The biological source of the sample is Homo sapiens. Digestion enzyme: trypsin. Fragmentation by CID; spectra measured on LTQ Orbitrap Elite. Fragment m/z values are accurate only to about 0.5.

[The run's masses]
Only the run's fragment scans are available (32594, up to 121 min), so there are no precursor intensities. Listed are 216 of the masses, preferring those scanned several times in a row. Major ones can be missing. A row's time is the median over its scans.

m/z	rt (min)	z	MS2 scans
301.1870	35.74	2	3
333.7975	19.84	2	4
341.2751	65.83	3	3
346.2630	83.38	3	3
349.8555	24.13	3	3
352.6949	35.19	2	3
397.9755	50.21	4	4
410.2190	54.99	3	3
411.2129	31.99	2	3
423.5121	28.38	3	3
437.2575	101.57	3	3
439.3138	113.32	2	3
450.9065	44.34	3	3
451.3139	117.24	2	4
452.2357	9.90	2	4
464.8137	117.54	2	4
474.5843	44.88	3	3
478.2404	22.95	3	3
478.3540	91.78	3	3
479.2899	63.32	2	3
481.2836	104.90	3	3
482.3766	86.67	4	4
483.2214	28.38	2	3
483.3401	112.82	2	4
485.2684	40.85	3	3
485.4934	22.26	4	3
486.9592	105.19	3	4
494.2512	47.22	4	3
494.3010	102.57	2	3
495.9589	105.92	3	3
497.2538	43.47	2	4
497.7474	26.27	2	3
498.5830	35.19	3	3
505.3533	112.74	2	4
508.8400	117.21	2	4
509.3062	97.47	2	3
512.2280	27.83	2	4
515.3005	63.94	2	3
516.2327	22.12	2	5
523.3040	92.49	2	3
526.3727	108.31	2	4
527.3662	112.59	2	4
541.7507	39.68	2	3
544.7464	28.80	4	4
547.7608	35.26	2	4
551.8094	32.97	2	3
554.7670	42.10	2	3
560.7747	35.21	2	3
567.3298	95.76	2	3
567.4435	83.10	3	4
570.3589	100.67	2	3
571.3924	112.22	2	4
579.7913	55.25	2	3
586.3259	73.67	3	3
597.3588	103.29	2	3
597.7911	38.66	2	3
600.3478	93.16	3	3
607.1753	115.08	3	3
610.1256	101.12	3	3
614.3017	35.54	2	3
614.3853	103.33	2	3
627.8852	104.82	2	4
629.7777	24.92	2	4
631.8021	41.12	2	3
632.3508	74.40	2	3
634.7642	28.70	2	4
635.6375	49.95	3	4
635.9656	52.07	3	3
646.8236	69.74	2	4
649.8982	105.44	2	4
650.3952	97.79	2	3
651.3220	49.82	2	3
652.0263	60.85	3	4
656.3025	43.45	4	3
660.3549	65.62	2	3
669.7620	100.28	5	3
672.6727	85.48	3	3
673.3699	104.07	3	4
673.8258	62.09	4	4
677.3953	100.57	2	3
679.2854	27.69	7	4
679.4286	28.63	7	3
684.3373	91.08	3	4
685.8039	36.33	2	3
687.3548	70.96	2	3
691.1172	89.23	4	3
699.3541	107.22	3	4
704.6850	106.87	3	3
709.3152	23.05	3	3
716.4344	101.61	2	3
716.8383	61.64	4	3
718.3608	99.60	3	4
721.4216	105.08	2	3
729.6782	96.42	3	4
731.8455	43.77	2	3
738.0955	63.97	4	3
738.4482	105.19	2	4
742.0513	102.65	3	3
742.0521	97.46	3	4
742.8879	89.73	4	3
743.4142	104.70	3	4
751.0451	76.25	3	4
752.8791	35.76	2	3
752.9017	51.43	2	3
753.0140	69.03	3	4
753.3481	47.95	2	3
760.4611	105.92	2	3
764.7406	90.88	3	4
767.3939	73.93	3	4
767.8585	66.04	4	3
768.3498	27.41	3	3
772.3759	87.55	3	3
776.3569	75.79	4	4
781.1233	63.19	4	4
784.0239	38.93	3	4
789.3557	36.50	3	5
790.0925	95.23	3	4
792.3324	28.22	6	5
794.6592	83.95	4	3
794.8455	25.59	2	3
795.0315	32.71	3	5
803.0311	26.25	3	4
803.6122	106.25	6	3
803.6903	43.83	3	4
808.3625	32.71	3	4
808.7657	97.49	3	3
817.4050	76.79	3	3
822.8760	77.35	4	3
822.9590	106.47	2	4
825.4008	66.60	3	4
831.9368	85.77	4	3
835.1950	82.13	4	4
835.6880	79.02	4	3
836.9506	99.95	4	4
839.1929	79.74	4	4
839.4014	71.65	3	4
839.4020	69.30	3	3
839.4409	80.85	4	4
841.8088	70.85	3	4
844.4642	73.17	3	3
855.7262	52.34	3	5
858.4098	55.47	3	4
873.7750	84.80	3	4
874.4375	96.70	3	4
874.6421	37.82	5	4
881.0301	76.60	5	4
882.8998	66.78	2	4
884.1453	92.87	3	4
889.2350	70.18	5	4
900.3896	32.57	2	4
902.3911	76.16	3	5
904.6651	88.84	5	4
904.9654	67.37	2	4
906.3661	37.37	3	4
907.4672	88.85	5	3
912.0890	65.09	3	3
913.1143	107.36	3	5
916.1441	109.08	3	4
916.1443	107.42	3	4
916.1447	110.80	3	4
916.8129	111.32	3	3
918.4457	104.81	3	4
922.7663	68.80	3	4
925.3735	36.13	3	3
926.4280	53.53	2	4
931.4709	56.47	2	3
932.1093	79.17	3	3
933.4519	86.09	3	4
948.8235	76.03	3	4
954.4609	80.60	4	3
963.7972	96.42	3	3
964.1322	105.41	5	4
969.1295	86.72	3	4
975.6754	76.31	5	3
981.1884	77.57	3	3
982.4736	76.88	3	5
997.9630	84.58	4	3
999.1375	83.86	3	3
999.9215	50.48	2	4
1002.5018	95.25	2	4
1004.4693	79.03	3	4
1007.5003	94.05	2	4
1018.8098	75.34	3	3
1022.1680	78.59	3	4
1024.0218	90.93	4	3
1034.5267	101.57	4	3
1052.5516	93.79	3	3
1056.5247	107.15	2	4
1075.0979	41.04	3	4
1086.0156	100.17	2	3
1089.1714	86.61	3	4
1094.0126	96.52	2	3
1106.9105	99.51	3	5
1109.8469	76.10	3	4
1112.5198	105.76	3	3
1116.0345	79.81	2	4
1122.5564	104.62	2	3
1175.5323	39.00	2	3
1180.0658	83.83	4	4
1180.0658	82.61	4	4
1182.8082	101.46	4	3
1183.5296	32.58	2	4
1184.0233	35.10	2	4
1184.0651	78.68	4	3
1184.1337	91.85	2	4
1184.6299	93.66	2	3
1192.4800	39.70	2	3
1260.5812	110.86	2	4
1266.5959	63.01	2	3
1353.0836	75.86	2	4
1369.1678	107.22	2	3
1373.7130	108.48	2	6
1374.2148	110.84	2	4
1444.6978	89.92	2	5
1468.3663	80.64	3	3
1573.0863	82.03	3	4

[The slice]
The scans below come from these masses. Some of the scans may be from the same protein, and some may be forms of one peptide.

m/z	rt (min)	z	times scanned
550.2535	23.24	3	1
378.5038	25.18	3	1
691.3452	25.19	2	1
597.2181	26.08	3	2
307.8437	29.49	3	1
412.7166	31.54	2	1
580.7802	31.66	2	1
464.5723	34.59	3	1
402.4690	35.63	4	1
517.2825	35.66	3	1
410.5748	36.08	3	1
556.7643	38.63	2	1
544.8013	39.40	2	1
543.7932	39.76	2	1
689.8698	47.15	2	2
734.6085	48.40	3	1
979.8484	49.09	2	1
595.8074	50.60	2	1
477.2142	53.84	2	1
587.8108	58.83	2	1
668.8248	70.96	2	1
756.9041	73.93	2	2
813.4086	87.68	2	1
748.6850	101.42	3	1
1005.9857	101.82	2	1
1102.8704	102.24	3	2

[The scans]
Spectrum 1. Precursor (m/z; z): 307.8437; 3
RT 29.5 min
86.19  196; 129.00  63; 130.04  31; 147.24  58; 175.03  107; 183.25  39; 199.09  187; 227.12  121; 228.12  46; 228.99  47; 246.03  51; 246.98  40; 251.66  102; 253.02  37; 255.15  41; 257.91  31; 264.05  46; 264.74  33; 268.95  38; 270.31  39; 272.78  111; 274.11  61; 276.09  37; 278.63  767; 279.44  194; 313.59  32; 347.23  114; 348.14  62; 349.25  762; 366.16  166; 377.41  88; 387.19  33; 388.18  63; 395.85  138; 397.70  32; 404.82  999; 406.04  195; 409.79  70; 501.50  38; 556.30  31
Likeliest peptide: LDHPNVVK
Assignment confidence: near certain
Annotation: y7++ 404.82; y5++ 278.63; b3 366.16; y7-H2O++ 395.85; y6++ 347.23; b7++ 388.18; y1-H2O 129.00; y2 246.03; b2 228.99; y5 556.30

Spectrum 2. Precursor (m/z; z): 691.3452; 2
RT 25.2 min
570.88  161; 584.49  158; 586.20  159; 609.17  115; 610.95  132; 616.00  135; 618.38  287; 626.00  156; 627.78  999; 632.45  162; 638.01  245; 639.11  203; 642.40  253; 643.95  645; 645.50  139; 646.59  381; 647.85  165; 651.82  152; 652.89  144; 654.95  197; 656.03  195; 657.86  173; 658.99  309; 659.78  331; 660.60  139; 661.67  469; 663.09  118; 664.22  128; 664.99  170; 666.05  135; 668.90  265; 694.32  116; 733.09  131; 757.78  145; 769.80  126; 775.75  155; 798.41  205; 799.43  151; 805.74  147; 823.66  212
Likeliest peptide: unassigned

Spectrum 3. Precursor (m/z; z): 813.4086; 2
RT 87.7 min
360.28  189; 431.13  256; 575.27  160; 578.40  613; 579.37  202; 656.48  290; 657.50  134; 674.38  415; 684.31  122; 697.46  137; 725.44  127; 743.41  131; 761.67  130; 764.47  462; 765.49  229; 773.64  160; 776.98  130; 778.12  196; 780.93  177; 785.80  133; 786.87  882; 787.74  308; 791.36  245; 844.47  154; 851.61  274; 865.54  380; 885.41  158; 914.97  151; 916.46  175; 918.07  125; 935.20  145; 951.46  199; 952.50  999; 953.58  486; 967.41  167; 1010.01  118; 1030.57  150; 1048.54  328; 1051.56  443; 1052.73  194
Likeliest peptide: MTLTQVSTWFANAR
Assignment confidence: near certain
Annotation: y8 952.50; y5 578.40; y8 13C 953.58; y6 764.47; y9 1051.56; b6 674.38; y7 865.54; b9 1048.54; y4 431.13; y6 13C 765.49; y5 13C 579.37; y9 13C 1052.73; y3 360.28; b5 575.27; b8-H2O 844.47; b9-H2O 1030.57; y12++ 697.46; b7-H2O 743.41

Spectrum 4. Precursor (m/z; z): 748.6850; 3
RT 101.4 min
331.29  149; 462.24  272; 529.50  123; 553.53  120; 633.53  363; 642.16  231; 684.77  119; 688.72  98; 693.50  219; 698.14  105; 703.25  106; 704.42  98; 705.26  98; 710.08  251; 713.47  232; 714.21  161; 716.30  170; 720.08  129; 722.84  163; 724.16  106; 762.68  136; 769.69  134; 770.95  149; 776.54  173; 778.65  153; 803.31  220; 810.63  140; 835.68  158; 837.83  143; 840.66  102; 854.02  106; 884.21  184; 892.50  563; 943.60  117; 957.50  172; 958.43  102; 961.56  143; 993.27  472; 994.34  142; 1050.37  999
Likeliest peptide: unassigned

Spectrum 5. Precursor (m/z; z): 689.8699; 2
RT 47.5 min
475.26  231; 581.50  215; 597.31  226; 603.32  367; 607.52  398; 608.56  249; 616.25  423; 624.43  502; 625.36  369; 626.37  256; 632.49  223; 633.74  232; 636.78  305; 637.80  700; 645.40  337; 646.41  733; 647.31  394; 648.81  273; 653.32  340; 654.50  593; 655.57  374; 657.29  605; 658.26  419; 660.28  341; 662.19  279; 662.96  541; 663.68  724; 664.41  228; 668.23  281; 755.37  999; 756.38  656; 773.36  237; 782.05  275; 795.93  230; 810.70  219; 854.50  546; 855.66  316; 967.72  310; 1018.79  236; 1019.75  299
Likeliest peptide: PSNLLVGEDGHIK
Assignment confidence: toss-up
Annotation: y7 755.37; y8 854.50; b6 624.43; y8 13C 855.66; y9 967.72; b7-NH3 664.41; y12-H2O++ 632.49; b8 810.70

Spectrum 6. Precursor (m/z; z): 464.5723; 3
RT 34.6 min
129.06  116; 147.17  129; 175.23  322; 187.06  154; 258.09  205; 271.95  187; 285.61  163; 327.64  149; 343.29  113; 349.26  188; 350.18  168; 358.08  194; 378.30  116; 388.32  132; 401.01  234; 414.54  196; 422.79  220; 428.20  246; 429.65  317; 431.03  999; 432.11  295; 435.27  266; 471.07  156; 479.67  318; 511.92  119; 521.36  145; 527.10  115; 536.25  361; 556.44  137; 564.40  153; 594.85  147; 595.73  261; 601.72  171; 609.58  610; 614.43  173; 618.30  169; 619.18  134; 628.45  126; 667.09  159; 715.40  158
Likeliest peptide: RRQEEEELFR
Assignment confidence: near certain
Annotation: b9++ 609.58; b8++ 536.25; y1 175.23; b7++ 479.67; y3 435.27; y9++ 618.30; y4 564.40; a1 129.06

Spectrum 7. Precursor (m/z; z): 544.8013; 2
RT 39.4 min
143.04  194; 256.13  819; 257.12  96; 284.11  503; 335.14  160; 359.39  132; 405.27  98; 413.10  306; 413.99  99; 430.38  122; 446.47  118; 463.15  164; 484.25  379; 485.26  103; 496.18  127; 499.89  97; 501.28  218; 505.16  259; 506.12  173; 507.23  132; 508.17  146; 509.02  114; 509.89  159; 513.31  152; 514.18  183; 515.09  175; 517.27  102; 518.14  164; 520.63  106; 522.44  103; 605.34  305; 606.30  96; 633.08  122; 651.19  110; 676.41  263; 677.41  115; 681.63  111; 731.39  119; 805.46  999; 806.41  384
Likeliest peptide: unknown

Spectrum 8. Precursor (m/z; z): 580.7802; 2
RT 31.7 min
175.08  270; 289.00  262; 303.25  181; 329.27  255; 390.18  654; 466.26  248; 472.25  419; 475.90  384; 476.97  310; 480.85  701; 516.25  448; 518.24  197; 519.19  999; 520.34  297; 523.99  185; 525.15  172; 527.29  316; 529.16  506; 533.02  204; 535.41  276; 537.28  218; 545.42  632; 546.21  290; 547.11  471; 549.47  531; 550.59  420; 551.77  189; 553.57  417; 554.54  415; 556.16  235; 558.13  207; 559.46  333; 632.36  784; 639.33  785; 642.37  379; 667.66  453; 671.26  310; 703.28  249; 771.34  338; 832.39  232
Likeliest peptide: AEQEALESQR
Assignment confidence: near certain
Annotation: y4 519.19; y5 632.36; y8++ 480.85; y3 390.18; y9++ 545.42; b5 529.16; b6 642.37; b7 771.34; y4 13C 520.34; y1 175.08; b3 329.27; y6 703.28; y7 832.39; y2 303.25

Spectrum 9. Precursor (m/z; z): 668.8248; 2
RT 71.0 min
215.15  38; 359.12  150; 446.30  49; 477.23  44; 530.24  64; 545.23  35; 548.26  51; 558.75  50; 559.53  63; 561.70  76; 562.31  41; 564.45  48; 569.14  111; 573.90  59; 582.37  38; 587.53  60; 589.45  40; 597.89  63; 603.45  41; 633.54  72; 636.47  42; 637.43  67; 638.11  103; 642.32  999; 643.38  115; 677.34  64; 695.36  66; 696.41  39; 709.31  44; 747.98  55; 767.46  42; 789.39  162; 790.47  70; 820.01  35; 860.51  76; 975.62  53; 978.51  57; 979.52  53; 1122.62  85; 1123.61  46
Likeliest peptide: ITFDAFPGEPDK
Assignment confidence: near certain
Annotation: y6 642.32; y7 789.39; y3 359.12; y6 13C 643.38; y10 1122.62; y8 860.51; y7 13C 790.47; b6 695.36; b6-H2O 677.34; b5-H2O 530.24; b9 978.51; b5 548.26; y10 13C 1123.61; b4 477.23; b6 13C 696.41; b2 215.15; y5 545.23

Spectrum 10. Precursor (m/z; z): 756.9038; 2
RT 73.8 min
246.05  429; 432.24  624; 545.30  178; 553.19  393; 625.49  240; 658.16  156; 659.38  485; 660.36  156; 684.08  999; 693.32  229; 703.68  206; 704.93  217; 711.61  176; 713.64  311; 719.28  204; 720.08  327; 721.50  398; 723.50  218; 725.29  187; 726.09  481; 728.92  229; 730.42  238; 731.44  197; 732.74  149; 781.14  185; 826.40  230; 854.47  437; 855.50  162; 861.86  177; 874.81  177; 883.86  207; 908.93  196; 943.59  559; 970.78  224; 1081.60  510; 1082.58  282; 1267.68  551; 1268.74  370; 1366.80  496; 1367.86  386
Likeliest peptide: unassigned

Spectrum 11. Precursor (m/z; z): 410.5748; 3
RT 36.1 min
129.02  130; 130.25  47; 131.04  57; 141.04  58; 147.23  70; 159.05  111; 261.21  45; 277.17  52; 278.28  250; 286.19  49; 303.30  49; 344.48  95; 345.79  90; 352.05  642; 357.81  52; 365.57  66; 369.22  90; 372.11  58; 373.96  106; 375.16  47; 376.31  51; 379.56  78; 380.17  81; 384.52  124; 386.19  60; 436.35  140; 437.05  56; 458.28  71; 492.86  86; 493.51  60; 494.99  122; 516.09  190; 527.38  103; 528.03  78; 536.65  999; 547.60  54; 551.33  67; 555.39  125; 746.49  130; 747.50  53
Likeliest peptide: GTSISTKPPLTK
Assignment confidence: very likely
Annotation: y10++ 536.65; y10-H2O+++ 352.05; y5++ 278.28; y8++ 436.35; y1-H2O 129.02; y5 555.39; b2 159.05; y10-H2O++ 527.38; y9++ 492.86; y4 458.28; y1 147.23; b2-H2O 141.04; a2 131.04

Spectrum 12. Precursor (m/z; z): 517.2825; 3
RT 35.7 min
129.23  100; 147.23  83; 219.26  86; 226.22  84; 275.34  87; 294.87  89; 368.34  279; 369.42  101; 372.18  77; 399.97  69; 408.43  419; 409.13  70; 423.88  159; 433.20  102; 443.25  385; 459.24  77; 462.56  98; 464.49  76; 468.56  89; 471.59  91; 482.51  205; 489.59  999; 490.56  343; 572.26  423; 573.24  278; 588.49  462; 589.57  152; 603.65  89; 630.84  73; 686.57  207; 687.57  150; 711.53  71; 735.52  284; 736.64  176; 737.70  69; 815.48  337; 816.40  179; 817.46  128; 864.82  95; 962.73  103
Likeliest peptide: RTNAENEFVTIKK
Assignment confidence: near certain
Annotation: y4 489.59; y5 588.49; b5 572.26; b7++ 408.43; b4 443.25; y4 13C 490.56; b7 815.48; y6 735.52; y6++ 368.34; b6 686.57; b7 13C 816.40; y6 13C 736.64; y7-H2O++ 423.88; y5 13C 589.57; b8 962.73; y7++ 433.20; a1 or y1-H2O 129.23; y7 864.82; y5++ 294.87; y2 275.34; y1 147.23; b3 372.18

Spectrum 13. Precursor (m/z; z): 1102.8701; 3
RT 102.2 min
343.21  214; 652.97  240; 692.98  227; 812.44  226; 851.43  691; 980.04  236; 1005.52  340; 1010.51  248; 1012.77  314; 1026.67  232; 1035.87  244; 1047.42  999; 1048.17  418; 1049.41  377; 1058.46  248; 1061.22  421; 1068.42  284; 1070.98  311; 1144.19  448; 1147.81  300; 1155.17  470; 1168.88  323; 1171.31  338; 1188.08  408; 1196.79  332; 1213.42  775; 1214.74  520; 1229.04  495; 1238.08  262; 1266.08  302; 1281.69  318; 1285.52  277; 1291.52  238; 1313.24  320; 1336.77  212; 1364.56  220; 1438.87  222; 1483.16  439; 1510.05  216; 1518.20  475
Likeliest peptide: [Carbamyl]-SYPQGYLYQAPGSLALYSC[Carbamidomethyl]PAYGASALAAPR
Assignment confidence: long shot
Annotation: y11 1047.42; b29++ 1518.20; b28++ 1483.16; y13++ 652.97; y3 or y7++ 343.21

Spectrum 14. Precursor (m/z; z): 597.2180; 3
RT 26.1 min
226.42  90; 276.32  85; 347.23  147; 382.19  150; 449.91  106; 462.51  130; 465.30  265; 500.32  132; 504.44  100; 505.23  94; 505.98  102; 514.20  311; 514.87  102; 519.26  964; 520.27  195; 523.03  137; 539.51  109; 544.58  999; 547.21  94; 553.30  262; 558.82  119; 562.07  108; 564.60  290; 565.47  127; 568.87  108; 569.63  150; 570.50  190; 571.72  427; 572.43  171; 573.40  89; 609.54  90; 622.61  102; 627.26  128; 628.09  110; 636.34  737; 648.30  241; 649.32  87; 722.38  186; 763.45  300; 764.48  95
Likeliest peptide: NKS[Phospho]EDEDEDEGDATR
Assignment confidence: very likely
Annotation: y5 519.26; b10++ 636.34; b9++ 571.72; b8++ 514.20; y7 763.45; b8-H3PO4++ 465.30; y6 648.30; y5 13C 520.27; b12++ 722.38; y7++ or a3 382.19; y3 347.23; b9-H3PO4++ 523.03; y10++ 568.87; b7++ 449.91; y9++ 504.44; y7 13C 764.48; y6 13C 649.32; y2 276.32

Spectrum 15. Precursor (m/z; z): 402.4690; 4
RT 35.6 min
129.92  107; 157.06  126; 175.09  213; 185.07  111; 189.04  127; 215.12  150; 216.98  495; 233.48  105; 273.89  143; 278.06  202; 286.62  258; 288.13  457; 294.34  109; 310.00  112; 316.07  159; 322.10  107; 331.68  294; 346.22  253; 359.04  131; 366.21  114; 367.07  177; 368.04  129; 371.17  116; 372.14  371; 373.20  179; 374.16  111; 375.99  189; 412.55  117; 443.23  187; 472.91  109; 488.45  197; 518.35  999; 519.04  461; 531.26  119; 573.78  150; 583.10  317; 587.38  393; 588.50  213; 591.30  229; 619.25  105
Likeliest peptide: RTNAENE[Carbamidomethyl]FVTIKK
Assignment confidence: long shot
Close rivals: [Carbamidomethyl]-RTNAENEFVTIKK - long shot; RTNAENEFVTIK[Carbamidomethyl]K - long shot
Annotation, assuming the first: y8++ 518.35; b3 372.14; y9++ 583.10; b5++ 286.62; b4 443.23

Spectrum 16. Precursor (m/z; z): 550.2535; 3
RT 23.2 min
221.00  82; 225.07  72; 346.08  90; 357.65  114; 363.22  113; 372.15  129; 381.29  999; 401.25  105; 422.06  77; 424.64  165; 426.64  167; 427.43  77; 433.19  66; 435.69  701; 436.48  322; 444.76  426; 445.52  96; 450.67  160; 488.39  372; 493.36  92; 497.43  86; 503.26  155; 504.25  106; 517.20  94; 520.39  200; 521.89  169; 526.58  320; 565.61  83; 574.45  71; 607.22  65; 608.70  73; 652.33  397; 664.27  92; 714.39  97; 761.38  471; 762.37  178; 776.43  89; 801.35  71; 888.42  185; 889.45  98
Likeliest peptide: RSVC[Carbamidomethyl]PGGSSPGSSSGGGR
Assignment confidence: near certain
Annotation: y9++ 381.29; b9-H2O++ 435.69; y9 761.38; b9++ 444.76; b14++ 652.33; y6 520.39; b9 888.42; y9 13C 762.37; b11++ 521.89; y10++ 424.64; b4 503.26; y9-H2O++ 372.15; b7++ 357.65; b8++ 401.25; b9 13C 889.45; b7 714.39; b10++ 493.36; y8 664.27; y4 346.08; b13++ 608.70; b8 801.35; y5 433.19; y7 607.22

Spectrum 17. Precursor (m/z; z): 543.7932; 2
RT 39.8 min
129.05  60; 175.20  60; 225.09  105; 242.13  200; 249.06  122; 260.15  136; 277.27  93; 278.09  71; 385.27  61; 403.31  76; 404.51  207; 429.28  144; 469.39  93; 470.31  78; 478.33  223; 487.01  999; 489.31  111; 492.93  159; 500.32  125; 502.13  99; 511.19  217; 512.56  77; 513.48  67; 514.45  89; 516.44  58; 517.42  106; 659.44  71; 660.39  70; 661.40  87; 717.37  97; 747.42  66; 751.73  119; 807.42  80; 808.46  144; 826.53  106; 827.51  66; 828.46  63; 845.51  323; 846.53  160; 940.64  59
Likeliest peptide: EEGGNLGGLIK
Assignment confidence: likely
Close rivals: QLQGC[Carbamidomethyl]PGAKK - long shot
Annotation, assuming the first: b5 or y5 487.01; y2-H2O 242.13; y2 260.15; y1-H2O 129.05

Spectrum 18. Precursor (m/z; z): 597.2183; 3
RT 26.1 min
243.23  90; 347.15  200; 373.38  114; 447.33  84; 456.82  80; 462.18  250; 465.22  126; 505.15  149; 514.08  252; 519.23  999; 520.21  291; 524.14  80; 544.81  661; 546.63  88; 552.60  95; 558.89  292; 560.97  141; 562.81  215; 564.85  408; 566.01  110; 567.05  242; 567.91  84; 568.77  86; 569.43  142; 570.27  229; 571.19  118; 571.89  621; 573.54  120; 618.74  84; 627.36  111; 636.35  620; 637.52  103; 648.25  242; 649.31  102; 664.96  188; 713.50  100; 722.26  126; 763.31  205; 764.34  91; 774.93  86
Same precursor as scan 14 and at about the same time. Shared peaks include scan 14's b9++, b10++, b12++, y3, y5, y6, y7 and y10++.
Likeliest peptide: NKS[Phospho]EDEDEDEGDATR
Assignment confidence: very likely
Annotation: y5 519.23; b9++ 571.89; b10++ 636.35; precursor-H3PO4+++ 564.85; y5 13C 520.21; b8++ 514.08; y4 462.18; y6 648.25; b9-H2O++ 562.81; y7 763.31; y3 347.15; b11++ 664.96; b8-H2O++ 505.15; b8-H3PO4++ 465.22; b12++ 722.26; b10-H2O++ 627.36; y6 13C 649.31; y7 13C 764.34; b2 243.23; y10++ 568.77

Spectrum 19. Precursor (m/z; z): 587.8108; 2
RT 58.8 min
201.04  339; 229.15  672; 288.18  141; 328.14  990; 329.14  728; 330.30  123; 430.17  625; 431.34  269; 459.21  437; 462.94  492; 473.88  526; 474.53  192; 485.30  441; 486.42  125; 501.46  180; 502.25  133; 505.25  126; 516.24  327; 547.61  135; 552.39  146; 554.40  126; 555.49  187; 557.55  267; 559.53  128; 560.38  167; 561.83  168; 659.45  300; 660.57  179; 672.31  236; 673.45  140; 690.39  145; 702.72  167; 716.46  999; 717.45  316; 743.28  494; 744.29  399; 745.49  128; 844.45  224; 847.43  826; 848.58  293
Likeliest peptide: DLVMGSSPQLK
Assignment confidence: near certain
Annotation: y7 716.46; b3 328.14; y8 847.43; b2 229.15; y9++ 473.88; y4 485.30; b4 459.21; a2 201.04; b5 516.24; y7 13C 717.45; y6 659.45; y8 13C 848.58; b7-H2O 672.31; b7 690.39; y4 13C 486.42

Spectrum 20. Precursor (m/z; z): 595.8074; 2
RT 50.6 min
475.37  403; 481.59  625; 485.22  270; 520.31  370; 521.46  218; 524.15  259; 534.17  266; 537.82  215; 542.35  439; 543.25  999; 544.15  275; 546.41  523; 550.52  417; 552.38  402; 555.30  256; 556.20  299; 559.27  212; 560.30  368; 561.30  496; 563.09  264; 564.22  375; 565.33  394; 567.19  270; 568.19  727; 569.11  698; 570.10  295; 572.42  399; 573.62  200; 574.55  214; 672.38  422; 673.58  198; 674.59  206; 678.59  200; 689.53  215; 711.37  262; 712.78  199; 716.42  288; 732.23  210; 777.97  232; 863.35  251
Compared with scan 19, this peptide measures about 15.99 Da heavier. The peaks in common include scan 19's y4 and y7. Shifted by that mass: scan 19's b4 to 475.37, y8 to 863.35.
Likeliest peptide: DLVM[Oxidation]GSSPQLK
Assignment confidence: very likely
Annotation: b4 475.37; y5 572.42; y7 716.42; y4 485.22; y8 863.35; y5 13C 573.62

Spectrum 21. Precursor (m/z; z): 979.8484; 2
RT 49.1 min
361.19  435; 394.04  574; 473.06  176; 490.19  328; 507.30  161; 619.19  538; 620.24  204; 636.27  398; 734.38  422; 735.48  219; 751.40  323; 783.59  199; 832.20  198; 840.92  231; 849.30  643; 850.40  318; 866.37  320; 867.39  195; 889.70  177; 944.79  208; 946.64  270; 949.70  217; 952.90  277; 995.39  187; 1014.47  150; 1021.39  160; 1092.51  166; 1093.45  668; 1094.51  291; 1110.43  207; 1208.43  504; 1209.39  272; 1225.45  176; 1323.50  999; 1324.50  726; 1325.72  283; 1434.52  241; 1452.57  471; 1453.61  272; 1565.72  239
Likeliest peptide: YDDLEDDEDDDEEGER
Assignment confidence: near certain
Annotation: y11 1323.50; y11 13C 1324.50; y9 1093.45; y7 849.30; b3 394.04; y5 619.19; y10 1208.43; y12 1452.57; y3 361.19; y6 734.38; b5 636.27; y4 490.19; b6 751.40; b7 866.37; y7 13C 850.40; y9 13C 1094.51; y12 13C 1453.61; y10 13C 1209.39; y12-H2O 1434.52; y13 1565.72; y14++ 840.92; y6 13C 735.48; b9 1110.43; y5 13C 620.24; y13++ 783.59; b7 13C 867.39; b8 995.39; b10 1225.45; b9-H2O 1092.51; b4 507.30

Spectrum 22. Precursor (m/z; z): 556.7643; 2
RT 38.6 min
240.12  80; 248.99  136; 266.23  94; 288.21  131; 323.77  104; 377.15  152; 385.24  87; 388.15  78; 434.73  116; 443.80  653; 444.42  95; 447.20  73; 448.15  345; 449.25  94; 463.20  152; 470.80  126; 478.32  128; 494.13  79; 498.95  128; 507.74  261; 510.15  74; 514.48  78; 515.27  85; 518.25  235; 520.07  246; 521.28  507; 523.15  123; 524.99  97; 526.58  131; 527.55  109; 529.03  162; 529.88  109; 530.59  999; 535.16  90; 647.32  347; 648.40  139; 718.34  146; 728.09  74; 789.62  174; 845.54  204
Likeliest peptide: EPPAAEDDIR
Assignment confidence: near certain
Annotation: y8++ 443.80; y5 647.32; b5-H2O 448.15; y4 518.25; b4-H2O 377.15; y6 718.34; y5 13C 648.40; y2 288.21; b5-H2O 13C 449.25; y3-H2O 385.24

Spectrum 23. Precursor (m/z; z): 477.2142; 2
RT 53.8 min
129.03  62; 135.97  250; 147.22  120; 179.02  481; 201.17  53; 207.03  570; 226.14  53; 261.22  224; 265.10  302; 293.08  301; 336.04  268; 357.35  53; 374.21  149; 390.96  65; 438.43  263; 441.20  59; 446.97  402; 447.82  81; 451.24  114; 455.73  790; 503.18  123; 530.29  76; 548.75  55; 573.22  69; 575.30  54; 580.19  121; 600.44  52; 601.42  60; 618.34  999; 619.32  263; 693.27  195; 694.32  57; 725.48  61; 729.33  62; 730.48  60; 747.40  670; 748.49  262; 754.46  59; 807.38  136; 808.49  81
Likeliest peptide: [Carbamyl]-YEDEINK
Assignment confidence: very likely
Annotation: y5 618.34; y6 747.40; b1 207.03; a1 179.02; b2 336.04; y5 13C 619.32; y6 13C 748.49; imm(Y) 135.97; y2 261.22; b5 693.27; y3 374.21; b6 807.38; y4 503.18; b4 580.19; y1 147.22; b3 451.24; b6 13C 808.49; y6-H2O 729.33; y1-H2O 129.03; y5-NH3 601.42; b5 13C 694.32; y3-NH3 357.35; y5-H2O 600.44

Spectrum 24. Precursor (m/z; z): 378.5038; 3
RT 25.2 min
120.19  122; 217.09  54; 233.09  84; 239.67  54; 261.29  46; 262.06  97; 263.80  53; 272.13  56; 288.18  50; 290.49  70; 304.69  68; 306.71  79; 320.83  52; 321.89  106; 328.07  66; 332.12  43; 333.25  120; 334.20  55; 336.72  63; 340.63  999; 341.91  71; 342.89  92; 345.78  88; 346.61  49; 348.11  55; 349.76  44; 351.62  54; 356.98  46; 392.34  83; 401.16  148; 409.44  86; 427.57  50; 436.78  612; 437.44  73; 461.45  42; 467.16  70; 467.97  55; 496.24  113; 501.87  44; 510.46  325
Likeliest peptide: GGFAETGDHSR
Assignment confidence: near certain
Annotation: y9+++ 340.63; y8++ or b9++ 436.78; y9++ 510.46; y7++ 401.16; imm(F) 120.19; b4 333.25; y4-H2O 496.24; y2 or b3 262.06; y7-H2O++ 392.34; y6++ 336.72

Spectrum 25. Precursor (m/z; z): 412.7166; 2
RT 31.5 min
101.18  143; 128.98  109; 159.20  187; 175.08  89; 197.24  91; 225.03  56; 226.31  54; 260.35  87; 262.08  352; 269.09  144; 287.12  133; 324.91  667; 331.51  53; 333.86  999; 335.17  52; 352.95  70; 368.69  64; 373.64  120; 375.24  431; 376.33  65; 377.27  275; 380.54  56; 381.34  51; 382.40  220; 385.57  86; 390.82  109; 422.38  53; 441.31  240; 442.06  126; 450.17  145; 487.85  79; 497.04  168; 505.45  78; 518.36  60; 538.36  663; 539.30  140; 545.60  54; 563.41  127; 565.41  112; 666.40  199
Likeliest peptide: ASQYLSR
Assignment confidence: near certain
Annotation: y5++ 333.86; y5-H2O++ 324.91; y4 538.36; y3 375.24; y2 262.08; y6++ 377.27; y5 666.40; b2 159.20; b4 450.17; b3-H2O 269.09; y4 13C 539.30; b3 287.12; b5 563.41; y1 175.08; y3 13C 376.33

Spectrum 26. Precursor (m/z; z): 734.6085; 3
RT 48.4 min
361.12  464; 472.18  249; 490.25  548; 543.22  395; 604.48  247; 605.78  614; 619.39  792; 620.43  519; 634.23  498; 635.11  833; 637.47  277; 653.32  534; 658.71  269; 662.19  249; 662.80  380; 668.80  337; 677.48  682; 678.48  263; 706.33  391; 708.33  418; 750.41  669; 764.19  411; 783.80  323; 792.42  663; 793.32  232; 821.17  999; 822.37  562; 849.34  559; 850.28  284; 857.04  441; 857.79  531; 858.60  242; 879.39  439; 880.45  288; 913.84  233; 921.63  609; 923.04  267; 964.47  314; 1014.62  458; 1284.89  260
Against scan 21, this peptide measures about 243.12 Da heavier. The peaks in common include scan 21's y3, y4, y5 and y7. Shifted by that mass: that scan's b4 to 750.41 (b6 here), b5 to 879.39 (b7 here).
Likeliest peptide: DKYDDLEDDEDDDEEGER
Assignment confidence: near certain
Annotation: y5 619.39; b11++ 677.48; b6 750.41; b13++ 792.42; b15++ 921.63; y7 849.34; y4 490.25; y3 361.12; b17++ 1014.62; b14++ 857.04; b7 879.39; y8 964.47; b7 13C 880.45; y7 13C 850.28; y11++ 662.19; y4-H2O 472.18; y10++ 604.48

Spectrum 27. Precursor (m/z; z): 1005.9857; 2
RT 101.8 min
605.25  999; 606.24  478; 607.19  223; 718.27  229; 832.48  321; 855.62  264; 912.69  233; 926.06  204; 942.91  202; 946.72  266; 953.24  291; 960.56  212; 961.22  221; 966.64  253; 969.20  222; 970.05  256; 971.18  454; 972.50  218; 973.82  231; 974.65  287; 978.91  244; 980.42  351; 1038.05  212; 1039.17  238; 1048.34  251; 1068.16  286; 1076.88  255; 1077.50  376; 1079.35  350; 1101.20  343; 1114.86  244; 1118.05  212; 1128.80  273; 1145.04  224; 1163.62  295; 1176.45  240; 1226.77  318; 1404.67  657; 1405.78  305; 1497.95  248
Likeliest peptide: no confident match

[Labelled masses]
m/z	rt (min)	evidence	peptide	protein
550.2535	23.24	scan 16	RSVC[Carbamidomethyl]PGGSSPGSSSGGGR	SOWAHC
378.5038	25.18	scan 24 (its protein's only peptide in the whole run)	GGFAETGDHSR	GPATCH2 (rests on one peptide)
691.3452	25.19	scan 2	unassigned	-
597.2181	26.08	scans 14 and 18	NKS[Phospho]EDEDEDEGDATR	IRX2
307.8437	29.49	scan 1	LDHPNVVK	CAMKK2
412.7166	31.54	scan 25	ASQYLSR	SOWAHC
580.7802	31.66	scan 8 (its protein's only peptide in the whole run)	AEQEALESQR	CEP350 (rests on one peptide)
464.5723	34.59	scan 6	RRQEEEELFR	GIGYF1
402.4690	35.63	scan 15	RTNAENE[Carbamidomethyl]FVTIKK (only a guess)	KRT1 (or a close relative), if the peptide is right
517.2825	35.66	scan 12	RTNAENEFVTIKK	KRT1 (or a close relative)
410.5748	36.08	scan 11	GTSISTKPPLTK	-
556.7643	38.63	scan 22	EPPAAEDDIR	GIGYF1
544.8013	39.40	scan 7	unassigned	-
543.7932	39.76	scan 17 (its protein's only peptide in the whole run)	EEGGNLGGLIK (uncertain)	TMEM205, if the peptide is right (rests on one peptide)
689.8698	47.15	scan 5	PSNLLVGEDGHIK (only a guess)	CAMKK2, if the peptide is right
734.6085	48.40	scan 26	DKYDDLEDDEDDDEEGER	IRX2
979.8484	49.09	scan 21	YDDLEDDEDDDEEGER	IRX2
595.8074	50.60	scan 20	DLVM[Oxidation]GSSPQLK	SOWAHC
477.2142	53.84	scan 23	[Carbamyl]-YEDEINK	KRT1 (or a close relative)
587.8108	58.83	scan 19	DLVMGSSPQLK	SOWAHC
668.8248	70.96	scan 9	ITFDAFPGEPDK	AIMP1
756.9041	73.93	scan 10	unassigned	-
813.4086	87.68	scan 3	MTLTQVSTWFANAR	IRX2 (or a close relative)
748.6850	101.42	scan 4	unassigned	-
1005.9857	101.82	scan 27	unassigned	-
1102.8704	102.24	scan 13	[Carbamyl]-SYPQGYLYQAPGSLALYSC[Carbamidomethyl]PAYGASALAAPR (only a guess)	IRX2, if the peptide is right

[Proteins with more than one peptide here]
- Scans 3, 14, 18, 21 and 26: 4 peptides of Iroquois-class homeodomain protein IRX-2 (IRX2, Q9BZI1). These scans cover residues 156-169, 184-198 and 258-275 of its 471 residues. 1 of the peptides could also come from a close relative. Scan 13 may belong here too.
- Scans 6 and 22: 2 peptides of GRB10-interacting GYF protein 1 (GIGYF1, O75420). These scans cover residues 392-401 and 719-728 of its 1035 residues.
- Scans 12 and 23: 2 peptides of Keratin, type II cytoskeletal 1 (KRT1, P04264). These scans cover residues 270-289 of its 644 residues. 1 of the peptides could also come from a close relative. Scan 15 may belong here too.
- Scans 16, 19, 20 and 25: 3 peptides of Ankyrin repeat domain-containing protein SOWAHC (SOWAHC, Q53LP3). These scans cover residues 207-235 and 378-384 of its 525 residues.